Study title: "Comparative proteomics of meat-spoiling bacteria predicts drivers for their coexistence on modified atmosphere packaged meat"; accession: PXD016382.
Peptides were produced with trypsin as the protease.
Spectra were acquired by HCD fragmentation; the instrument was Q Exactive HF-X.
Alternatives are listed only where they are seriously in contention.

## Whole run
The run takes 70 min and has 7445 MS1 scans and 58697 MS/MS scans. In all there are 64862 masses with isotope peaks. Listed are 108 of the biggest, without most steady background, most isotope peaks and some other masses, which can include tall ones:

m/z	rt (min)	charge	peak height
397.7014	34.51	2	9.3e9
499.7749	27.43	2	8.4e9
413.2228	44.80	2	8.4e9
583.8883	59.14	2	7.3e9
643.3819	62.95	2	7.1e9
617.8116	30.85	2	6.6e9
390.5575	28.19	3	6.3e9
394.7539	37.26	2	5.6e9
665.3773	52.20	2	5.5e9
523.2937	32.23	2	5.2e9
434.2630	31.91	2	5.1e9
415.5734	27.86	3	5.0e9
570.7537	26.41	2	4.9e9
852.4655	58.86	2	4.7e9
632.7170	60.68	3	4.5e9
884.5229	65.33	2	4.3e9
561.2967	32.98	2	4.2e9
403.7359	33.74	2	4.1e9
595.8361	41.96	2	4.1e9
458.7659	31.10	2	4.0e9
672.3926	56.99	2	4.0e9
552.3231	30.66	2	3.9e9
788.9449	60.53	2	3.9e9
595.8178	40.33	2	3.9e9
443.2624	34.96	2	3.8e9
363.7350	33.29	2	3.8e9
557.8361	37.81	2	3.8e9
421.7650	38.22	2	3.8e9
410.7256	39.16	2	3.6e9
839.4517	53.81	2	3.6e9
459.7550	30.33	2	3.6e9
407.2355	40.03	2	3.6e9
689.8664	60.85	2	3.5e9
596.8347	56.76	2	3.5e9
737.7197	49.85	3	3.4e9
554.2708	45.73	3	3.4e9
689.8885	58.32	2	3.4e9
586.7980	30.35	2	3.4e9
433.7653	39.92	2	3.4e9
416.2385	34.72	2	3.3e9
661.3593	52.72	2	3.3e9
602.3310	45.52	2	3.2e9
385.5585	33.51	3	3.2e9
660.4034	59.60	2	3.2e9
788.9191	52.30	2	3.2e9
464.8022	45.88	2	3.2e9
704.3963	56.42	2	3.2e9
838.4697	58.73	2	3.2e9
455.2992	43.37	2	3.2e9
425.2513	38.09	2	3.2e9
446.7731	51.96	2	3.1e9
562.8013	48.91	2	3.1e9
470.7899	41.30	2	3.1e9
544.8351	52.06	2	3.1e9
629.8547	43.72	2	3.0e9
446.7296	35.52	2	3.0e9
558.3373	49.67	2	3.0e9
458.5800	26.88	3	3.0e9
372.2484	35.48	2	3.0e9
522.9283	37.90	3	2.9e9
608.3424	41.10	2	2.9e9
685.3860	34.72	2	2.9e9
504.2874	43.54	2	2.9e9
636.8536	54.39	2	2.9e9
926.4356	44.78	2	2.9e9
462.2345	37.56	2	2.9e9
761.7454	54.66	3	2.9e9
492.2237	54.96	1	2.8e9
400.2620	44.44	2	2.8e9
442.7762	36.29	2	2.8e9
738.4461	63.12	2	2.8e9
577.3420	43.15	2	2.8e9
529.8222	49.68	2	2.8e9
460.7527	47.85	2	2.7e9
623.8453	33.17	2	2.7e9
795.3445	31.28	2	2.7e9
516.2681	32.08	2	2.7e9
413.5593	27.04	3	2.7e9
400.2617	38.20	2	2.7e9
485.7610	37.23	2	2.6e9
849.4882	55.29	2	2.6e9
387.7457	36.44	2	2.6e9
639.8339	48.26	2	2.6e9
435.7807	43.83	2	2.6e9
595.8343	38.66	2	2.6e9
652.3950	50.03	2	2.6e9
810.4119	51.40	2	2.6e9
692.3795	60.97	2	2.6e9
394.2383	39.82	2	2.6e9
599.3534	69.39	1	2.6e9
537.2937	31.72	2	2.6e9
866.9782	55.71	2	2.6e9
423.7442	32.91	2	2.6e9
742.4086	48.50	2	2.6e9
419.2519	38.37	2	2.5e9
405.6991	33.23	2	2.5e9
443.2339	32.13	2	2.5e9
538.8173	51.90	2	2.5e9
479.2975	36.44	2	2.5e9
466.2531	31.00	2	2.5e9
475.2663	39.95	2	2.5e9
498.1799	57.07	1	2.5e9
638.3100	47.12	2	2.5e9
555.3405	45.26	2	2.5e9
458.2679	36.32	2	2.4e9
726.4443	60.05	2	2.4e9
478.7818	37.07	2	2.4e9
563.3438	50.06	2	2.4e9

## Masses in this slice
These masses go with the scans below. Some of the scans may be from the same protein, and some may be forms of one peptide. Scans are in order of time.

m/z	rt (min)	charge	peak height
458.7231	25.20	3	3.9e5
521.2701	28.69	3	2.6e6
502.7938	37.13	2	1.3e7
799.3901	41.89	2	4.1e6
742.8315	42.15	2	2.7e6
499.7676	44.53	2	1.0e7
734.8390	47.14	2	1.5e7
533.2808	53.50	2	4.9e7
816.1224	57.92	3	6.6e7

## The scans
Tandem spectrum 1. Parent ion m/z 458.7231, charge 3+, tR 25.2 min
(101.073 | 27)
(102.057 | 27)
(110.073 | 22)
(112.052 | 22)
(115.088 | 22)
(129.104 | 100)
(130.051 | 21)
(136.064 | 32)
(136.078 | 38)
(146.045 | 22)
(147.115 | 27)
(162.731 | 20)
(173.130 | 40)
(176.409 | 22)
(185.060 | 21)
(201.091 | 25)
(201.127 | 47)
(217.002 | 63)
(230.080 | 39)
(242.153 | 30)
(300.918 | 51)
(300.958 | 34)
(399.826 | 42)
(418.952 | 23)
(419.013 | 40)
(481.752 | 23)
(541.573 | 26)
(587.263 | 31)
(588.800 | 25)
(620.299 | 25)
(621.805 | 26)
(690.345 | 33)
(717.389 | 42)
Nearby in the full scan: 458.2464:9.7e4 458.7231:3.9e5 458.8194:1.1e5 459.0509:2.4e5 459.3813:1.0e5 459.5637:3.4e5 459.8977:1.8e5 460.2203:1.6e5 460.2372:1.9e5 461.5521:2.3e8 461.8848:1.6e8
Peptide: unidentified

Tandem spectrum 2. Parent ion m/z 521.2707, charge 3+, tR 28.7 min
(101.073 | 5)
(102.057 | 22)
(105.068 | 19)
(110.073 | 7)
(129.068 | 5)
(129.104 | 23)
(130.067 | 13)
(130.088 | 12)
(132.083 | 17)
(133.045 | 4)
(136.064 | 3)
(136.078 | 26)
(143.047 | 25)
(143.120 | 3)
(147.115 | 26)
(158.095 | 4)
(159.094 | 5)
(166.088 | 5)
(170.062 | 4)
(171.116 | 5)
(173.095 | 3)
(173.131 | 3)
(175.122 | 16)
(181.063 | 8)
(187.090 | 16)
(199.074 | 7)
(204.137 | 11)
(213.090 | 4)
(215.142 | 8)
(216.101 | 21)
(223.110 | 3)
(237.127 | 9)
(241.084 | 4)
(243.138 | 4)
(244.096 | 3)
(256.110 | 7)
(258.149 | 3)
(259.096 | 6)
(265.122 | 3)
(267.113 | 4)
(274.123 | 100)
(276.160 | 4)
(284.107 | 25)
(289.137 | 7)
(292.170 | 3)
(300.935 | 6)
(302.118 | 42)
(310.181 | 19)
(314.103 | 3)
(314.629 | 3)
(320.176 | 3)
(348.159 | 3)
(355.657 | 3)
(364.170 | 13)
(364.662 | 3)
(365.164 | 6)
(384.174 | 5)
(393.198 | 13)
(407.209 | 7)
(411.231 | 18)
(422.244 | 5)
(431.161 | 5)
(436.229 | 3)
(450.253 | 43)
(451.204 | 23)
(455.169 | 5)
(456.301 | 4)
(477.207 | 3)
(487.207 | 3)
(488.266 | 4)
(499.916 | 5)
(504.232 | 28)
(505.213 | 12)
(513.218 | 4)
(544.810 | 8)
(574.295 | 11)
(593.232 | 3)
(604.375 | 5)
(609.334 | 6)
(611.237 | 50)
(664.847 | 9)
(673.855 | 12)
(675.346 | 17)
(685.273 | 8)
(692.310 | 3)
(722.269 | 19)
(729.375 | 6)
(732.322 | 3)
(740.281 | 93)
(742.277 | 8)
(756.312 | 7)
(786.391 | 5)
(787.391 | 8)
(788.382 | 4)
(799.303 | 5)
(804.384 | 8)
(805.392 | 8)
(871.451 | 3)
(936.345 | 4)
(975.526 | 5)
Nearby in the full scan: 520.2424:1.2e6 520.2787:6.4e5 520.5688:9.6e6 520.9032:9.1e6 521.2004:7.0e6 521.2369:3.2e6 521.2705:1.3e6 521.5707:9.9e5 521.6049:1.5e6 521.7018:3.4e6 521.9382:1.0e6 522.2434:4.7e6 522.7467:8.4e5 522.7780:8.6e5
Peptide: SQEELDQQSKLEK
Est. probability: 90%
From: Demethylmenaquinone methyltransferase (menG, A0A1D2JWW0)
Fragment assignments: y1 = 147.115, y2 = 276.160, y5 = 604.375, y8 = 975.526, y8(2+) = 488.266, y9(2+) = 544.810, y10(2+) = 609.334, y11(2+) = 673.855, b2 = 216.101, y1-H2O = 129.104, y1-NH3 = 130.088, y2-H2O = 258.149, y11-H2O(2+) = 664.847, y12-NH3(2+) = 729.375, b2-NH3 = 199.074, b6-NH3 = 685.273, imm. Q = 101.073, imm. E = 102.057
Likely co-fragmented peptide: DWEC[+57.0215]SC[+57.0215]GK [z=2] - y2 = 204.137, b2 = 302.118, y3 = 364.170, b3 = 431.161, y4 = 451.204, y5 = 611.237, y6 = 740.281

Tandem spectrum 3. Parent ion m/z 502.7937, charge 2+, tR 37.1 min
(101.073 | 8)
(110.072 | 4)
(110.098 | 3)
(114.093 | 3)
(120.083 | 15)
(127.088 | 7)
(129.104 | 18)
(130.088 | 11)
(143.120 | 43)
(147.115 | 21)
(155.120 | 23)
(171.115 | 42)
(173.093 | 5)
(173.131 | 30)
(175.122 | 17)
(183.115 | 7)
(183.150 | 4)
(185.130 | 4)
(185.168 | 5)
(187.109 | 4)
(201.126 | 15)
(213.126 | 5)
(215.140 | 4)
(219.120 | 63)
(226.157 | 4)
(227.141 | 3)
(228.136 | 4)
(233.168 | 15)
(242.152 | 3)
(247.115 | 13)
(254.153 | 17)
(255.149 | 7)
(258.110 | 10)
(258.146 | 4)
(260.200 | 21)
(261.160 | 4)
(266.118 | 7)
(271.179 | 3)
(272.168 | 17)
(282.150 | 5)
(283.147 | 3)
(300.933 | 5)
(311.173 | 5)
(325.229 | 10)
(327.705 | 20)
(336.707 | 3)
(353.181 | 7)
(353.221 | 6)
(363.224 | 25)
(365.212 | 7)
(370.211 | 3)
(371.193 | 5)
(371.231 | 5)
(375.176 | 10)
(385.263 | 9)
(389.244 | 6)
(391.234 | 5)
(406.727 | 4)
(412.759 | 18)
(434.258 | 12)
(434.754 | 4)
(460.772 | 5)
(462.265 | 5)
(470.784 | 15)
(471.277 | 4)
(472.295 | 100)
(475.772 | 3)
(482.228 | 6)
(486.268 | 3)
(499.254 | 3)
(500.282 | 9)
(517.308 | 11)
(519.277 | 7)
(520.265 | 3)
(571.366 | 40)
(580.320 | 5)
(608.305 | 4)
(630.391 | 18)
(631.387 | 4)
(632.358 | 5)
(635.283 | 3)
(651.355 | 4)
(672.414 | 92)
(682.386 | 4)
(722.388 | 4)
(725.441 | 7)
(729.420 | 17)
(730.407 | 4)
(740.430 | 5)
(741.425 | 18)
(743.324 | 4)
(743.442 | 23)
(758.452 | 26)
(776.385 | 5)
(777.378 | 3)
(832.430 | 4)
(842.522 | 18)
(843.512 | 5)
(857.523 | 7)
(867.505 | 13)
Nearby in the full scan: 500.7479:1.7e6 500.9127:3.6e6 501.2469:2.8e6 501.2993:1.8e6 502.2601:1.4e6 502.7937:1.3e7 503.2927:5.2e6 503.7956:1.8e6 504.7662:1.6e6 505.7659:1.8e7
Peptide: unidentified

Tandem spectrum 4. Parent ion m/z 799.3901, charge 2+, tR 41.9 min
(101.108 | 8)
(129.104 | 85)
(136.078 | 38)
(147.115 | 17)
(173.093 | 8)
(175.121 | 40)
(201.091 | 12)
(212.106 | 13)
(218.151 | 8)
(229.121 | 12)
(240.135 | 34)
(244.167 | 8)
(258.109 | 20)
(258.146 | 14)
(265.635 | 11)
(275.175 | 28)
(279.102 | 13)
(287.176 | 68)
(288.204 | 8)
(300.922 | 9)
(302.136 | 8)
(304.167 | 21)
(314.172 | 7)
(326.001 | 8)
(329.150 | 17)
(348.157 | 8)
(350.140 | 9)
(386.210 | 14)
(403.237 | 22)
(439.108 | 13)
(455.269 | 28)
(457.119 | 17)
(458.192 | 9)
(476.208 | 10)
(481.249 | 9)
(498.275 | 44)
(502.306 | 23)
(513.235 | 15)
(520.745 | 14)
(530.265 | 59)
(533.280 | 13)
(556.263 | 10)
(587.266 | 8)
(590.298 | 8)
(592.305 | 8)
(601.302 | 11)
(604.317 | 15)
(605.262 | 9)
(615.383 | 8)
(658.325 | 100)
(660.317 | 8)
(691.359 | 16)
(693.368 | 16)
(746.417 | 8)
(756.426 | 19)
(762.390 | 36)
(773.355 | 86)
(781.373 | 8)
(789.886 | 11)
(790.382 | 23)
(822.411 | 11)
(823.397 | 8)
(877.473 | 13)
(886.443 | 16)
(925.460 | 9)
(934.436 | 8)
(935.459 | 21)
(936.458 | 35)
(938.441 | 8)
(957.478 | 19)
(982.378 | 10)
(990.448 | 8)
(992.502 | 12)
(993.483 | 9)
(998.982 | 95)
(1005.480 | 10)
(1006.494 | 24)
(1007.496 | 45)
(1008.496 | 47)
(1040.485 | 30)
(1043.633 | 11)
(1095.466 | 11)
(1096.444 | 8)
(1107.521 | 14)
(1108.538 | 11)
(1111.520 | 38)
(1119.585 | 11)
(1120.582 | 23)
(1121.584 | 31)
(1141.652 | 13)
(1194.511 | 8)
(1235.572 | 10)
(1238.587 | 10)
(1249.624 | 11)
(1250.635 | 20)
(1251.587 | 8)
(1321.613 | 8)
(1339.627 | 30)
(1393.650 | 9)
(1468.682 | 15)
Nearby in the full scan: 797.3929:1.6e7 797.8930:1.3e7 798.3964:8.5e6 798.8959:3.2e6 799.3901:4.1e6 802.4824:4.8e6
Peptide: KETMDDMMIVQGAK as its M+1 isotope
Est. probability: 99%
From: Demethylmenaquinone methyltransferase (menG, A0A1D2JWW0)
Fragment assignments: y1 = 147.115, y2 = 218.151, y3 = 275.175, y4 = 403.237, y5 = 502.306, y6 = 615.383, y7 = 746.417, y8 = 877.473, y9 = 992.502, y10 = 1107.521, y11 = 1238.587, y12 = 1339.627, y13 = 1468.682, b2 = 258.146, b5 = 605.262, b8 = 982.378, b9 = 1095.466, b10 = 1194.511, y1-H2O = 129.104, y4-NH3 = 386.210, y12-H2O = 1321.613, b2-H2O = 240.135, b5-H2O = 587.266, a1 = 101.108, parent-H2O(2+) = 789.886, parent-NH3(2+) = 790.382

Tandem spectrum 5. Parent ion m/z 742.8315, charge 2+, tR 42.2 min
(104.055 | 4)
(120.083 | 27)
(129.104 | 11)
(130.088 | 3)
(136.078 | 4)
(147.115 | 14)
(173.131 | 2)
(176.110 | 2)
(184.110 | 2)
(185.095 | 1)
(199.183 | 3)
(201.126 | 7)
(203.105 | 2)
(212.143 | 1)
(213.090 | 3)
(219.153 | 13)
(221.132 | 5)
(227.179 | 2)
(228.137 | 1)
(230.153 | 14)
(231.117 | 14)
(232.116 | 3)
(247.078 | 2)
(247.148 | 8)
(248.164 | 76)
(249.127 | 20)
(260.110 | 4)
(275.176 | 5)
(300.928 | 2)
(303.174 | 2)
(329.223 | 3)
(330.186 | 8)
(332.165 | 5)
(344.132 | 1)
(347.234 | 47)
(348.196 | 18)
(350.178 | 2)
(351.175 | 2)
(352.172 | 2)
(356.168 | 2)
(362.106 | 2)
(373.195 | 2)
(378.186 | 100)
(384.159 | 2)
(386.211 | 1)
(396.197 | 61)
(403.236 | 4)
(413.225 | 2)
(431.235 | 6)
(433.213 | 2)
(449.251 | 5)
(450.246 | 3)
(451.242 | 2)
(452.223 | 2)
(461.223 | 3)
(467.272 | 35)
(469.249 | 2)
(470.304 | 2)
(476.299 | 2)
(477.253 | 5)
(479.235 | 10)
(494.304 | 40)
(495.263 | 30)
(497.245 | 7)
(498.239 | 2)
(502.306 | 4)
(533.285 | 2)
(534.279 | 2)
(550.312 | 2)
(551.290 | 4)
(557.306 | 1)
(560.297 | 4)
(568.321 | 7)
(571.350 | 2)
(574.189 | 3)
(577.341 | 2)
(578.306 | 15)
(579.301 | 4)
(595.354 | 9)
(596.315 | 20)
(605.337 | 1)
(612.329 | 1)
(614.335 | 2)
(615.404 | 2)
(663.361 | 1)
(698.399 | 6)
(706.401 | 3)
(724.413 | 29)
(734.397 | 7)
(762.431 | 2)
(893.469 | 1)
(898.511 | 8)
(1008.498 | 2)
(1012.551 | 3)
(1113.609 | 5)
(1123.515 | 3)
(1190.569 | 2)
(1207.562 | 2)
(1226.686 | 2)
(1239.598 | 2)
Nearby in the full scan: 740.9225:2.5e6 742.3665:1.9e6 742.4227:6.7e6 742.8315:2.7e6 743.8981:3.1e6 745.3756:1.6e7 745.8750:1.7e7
Peptide: ETMDDMM[+15.9949]IVQGAK
Est. probability: 85%
Runners-up: none of these, 15%
From: Demethylmenaquinone methyltransferase (menG, A0A1D2JWW0)
Fragment assignments: y1 = 147.115, y3 = 275.176, y4 = 403.236, y5 = 502.306, y7 = 762.431, y8 = 893.469, y9 = 1008.498, y1-H2O = 129.104, y1-NH3 = 130.088, y2-NH3 = 201.126, y4-NH3 = 386.211, y11-CH4SO = 1190.569, b2-H2O = 213.090, b3-H2O = 344.132, b5-H2O = 574.189, a2 = 203.105, imm. M = 104.055

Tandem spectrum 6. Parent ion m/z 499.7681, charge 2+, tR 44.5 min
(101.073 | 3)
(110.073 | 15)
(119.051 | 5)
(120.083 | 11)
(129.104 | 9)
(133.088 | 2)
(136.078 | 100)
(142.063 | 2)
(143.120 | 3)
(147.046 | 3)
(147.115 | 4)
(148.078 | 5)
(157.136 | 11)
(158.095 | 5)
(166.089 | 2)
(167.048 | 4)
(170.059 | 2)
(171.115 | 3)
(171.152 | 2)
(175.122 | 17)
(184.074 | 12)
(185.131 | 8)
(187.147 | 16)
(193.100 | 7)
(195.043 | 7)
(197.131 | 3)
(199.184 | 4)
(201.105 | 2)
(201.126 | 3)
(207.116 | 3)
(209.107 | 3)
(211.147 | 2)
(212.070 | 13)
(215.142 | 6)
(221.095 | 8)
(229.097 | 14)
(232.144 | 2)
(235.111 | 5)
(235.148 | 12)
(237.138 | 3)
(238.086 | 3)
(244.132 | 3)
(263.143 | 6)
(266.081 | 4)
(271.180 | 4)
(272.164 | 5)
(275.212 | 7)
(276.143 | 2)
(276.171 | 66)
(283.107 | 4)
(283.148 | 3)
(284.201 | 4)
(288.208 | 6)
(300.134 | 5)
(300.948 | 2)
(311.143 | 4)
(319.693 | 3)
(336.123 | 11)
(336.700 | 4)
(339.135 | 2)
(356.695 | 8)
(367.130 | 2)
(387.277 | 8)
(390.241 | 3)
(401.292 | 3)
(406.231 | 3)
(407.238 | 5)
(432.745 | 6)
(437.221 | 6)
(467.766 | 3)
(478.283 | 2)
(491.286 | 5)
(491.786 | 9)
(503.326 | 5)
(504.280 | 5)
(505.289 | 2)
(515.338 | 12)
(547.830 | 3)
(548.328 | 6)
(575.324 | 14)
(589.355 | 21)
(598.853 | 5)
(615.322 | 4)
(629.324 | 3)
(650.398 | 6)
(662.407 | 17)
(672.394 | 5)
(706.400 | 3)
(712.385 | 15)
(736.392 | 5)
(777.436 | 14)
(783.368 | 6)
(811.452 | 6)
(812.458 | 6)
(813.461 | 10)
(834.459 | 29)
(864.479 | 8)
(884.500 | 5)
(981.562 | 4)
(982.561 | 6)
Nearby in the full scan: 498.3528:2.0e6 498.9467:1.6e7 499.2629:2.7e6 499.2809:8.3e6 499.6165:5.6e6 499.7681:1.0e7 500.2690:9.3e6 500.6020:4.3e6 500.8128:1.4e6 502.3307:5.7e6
Peptide: YGDFQVLR as its M+1 isotope
Est. probability: 90%
Runners-up: YVM[+15.9949]PLFGR, 5%
The fragments do not clearly separate these candidates.
Fragment assignments for the first candidate: y1 = 175.122, y2 = 288.208, y3 = 387.277, y4 = 515.338, y5 = 662.407, y6 = 777.436, y7 = 834.459, b2 = 221.095, b3 = 336.123, y1-NH3 = 158.095, y2-NH3 = 271.180, a2 = 193.100, imm. Q = 101.073, imm. F = 120.083, imm. Y = 136.078
Likely co-fragmented peptide: NNATLGLVHAIDTR [z=3] - b2 = 229.097, y2 = 276.171, b3 = 300.134, y5 = 575.324, y6 = 712.385, y7 = 811.452, y9 = 981.562

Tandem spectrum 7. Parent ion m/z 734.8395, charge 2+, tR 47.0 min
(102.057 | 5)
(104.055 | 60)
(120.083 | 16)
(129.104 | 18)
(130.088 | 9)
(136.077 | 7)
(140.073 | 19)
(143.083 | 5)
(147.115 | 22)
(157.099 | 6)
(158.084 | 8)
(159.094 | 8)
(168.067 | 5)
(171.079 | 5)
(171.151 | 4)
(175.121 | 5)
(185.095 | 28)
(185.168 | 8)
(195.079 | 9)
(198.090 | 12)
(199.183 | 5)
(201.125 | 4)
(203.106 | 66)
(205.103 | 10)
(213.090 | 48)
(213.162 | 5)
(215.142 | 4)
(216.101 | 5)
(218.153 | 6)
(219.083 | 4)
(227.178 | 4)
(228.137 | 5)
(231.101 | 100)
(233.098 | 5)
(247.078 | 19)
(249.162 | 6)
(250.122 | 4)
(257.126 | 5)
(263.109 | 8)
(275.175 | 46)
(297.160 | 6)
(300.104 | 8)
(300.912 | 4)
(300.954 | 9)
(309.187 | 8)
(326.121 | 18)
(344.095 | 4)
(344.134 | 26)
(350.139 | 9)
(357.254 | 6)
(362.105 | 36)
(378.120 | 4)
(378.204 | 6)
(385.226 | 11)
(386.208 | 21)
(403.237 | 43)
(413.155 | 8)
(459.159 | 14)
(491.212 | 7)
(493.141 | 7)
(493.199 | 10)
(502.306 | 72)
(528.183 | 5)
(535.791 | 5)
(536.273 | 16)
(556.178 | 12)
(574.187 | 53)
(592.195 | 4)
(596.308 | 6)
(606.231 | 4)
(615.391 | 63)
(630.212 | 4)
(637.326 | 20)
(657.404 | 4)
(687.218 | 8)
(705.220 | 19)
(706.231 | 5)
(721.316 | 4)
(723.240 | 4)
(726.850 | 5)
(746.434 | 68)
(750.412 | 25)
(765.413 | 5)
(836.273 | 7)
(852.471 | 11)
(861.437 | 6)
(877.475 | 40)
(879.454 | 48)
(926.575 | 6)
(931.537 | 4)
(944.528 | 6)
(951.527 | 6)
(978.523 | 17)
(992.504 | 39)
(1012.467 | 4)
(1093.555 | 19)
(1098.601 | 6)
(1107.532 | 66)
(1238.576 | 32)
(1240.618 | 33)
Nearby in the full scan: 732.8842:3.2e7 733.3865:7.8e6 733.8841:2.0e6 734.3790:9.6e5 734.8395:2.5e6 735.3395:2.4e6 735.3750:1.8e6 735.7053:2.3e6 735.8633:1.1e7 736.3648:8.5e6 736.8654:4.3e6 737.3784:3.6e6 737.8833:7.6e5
Relative to scan 5, the neutral mass is about 15.98 Da lighter. Recurring here: that scan's y1, y3, y4 and y5. Moved by the same mass: scan 5's y7 to 746.434, y8 to 877.475, y9 to 992.504.
Peptide: ETMDDMMIVQGAK
Est. probability: 99%
From: Demethylmenaquinone methyltransferase (menG, A0A1D2JWW0)
Fragment assignments: y1 = 147.115, y2 = 218.153, y3 = 275.175, y4 = 403.237, y5 = 502.306, y6 = 615.391, y7 = 746.434, y8 = 877.475, y9 = 992.504, y10 = 1107.532, y11 = 1238.576, b2 = 231.101, b5 = 592.195, b6 = 723.240, y1-H2O = 129.104, y1-NH3 = 130.088, y2-NH3 = 201.125, y4-H2O = 385.226, y4-NH3 = 386.208, b2-H2O = 213.090, b3-H2O = 344.134, b4-H2O = 459.159, b5-H2O = 574.187, b7-H2O = 836.273, a1 = 102.057, a2 = 203.106, int. IV-CO = 185.168, int. TM-CO = 205.103, int. IV = 213.162, int. MD-CO = 219.083, int. VQ = 228.137, int. TM = 233.098, int. MD = 247.078, int. QGA = 257.126, int. MDD = 362.105, int. DMM = 378.120, imm. M = 104.055

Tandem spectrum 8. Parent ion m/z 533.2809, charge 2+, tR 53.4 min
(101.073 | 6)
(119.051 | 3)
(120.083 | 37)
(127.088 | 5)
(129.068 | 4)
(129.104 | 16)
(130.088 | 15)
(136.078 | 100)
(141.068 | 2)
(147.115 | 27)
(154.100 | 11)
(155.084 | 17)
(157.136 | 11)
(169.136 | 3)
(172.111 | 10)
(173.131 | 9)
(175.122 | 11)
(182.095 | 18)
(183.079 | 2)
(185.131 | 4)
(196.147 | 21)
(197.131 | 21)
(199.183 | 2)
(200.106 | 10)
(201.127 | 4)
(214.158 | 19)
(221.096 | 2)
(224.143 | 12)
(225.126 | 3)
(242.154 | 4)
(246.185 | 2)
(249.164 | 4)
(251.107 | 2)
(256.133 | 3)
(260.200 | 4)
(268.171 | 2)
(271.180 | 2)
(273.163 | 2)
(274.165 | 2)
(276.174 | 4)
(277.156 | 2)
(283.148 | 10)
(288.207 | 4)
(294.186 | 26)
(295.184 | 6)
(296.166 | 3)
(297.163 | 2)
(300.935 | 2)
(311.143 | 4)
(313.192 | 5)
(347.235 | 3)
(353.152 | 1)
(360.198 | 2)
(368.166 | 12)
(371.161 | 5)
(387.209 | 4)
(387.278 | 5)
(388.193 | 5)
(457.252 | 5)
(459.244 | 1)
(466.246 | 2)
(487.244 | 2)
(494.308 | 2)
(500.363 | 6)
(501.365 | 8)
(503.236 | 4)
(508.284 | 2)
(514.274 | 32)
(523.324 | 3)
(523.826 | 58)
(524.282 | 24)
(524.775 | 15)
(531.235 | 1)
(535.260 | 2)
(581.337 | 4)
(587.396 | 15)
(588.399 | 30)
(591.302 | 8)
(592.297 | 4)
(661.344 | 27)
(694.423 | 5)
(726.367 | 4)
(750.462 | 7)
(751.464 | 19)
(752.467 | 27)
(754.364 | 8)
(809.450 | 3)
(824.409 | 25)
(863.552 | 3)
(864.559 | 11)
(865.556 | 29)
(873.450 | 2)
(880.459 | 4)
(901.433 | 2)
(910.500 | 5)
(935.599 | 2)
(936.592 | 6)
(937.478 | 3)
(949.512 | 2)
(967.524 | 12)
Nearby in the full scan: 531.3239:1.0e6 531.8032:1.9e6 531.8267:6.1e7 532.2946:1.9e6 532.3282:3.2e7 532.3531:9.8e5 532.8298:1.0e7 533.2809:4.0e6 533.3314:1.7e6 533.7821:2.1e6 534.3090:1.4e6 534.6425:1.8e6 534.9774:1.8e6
Peptide: QLYFGYFK
Est. probability: 99%
From: Demethylmenaquinone methyltransferase (menG, A0A1D2JWW0)
Fragment assignments: y1 = 147.115, y2 = 294.186, y3 = 457.252, y4 = 514.274, y5 = 661.344, y6 = 824.409, b2 = 242.154, y1-H2O = 129.104, y1-NH3 = 130.088, y2-H2O = 276.174, y2-NH3 = 277.156, b2-H2O = 224.143, b2-NH3 = 225.126, b3-H2O = 387.209, b3-NH3 = 388.193, b4-NH3 = 535.260, b5-H2O = 591.302, b6-H2O = 754.364, b7-H2O = 901.433, a1 = 101.073, a2 = 214.158, int. YFG = 368.166, int. YFGY = 531.235, imm. F = 120.083, imm. Y = 136.078
Likely co-fragmented peptide: QALYSLVLR [z=2] - y1 = 175.122, b2 = 200.106, y2 = 288.207, b3 = 313.192, y3 = 387.278, y4 = 500.363, y5 = 587.396, y6 = 750.462, y7 = 863.552

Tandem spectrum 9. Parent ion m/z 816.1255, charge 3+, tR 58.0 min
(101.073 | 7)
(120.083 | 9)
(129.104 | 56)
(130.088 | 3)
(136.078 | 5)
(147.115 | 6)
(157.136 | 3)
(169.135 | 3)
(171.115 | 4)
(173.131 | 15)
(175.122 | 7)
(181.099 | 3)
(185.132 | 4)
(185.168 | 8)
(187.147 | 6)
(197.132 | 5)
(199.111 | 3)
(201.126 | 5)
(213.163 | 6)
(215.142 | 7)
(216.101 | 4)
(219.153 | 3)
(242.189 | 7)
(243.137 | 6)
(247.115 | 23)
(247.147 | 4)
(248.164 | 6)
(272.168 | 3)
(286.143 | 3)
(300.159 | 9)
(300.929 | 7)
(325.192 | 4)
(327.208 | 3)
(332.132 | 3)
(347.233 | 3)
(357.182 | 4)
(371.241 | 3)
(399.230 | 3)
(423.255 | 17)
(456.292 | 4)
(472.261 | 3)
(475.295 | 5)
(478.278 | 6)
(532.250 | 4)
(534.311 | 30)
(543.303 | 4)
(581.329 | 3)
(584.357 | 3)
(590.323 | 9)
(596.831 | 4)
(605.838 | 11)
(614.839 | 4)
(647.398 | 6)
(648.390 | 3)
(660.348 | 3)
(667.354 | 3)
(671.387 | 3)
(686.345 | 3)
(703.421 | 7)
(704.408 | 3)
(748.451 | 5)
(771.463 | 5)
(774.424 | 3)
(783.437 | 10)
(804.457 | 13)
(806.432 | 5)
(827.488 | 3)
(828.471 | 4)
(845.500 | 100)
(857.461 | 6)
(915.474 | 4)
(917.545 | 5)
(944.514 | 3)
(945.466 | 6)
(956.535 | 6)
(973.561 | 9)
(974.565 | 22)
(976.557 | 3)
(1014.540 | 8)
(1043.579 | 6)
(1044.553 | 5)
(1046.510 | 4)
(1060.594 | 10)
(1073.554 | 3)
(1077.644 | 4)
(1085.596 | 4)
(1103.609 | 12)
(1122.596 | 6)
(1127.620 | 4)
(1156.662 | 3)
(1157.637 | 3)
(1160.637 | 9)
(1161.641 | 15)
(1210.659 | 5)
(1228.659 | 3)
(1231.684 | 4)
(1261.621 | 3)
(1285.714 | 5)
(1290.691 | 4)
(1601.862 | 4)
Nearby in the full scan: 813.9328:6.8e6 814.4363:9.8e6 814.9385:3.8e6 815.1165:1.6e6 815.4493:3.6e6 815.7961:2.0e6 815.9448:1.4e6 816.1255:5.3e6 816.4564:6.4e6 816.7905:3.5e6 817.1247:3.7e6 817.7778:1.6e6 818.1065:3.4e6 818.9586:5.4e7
Peptide: VLKPGGLFAC[+57.0215]LETSQPTLPVYR
Est. probability: 99%
From: Demethylmenaquinone methyltransferase (menG, A0A1D2JWW0)
Fragment assignments: y1 = 175.122, y4 = 534.311, y5 = 647.398, y6 = 748.451, y7 = 845.500, y7(2+) = 423.255, y8 = 973.561, y9 = 1060.594, y10 = 1161.641, y10(2+) = 581.329, y11 = 1290.691, b2 = 213.163, b10 = 1043.579, b11 = 1156.662, b12 = 1285.714, b15 = 1601.862, y7-H2O = 827.488, y7-NH3 = 828.471, y8-NH3 = 956.535, y8-H2O(2+) = 478.278, y19-H2O(2+) = 1044.553, b21-H2O(2+) = 1127.620, a2 = 185.168, int. PGGL = 325.192, int. PGGLF = 472.261, int. PGGLFA = 543.303, int. PTLPVY = 671.387, imm. Q = 101.073, imm. F = 120.083, imm. Y = 136.078
Likely co-fragmented peptide: LADVAPTM[+15.9949]LDLLDVK [z=2] - y1 = 147.115, b2 = 185.132, b3 = 300.159, b4 = 399.230, y10 = 1160.637, y11 = 1231.684

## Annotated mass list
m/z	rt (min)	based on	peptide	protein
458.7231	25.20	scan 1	not assigned	-
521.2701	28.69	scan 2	SQEELDQQSKLEK	menG
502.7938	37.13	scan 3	not assigned	-
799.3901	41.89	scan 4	KETMDDMMIVQGAK as its M+1 isotope	menG
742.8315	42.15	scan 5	ETMDDMM[+15.9949]IVQGAK	menG
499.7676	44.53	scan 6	YGDFQVLR as its M+1 isotope	-
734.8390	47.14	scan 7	ETMDDMMIVQGAK	menG
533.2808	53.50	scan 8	QLYFGYFK	menG
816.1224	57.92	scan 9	VLKPGGLFAC[+57.0215]LETSQPTLPVYR	menG

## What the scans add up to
- Scans 2, 4, 5, 7, 8 and 9: 5 peptides of Demethylmenaquinone methyltransferase (menG, A0A1D2JWW0). These scans cover residues 2-14, 43-56 and 148-177 of its 241 residues.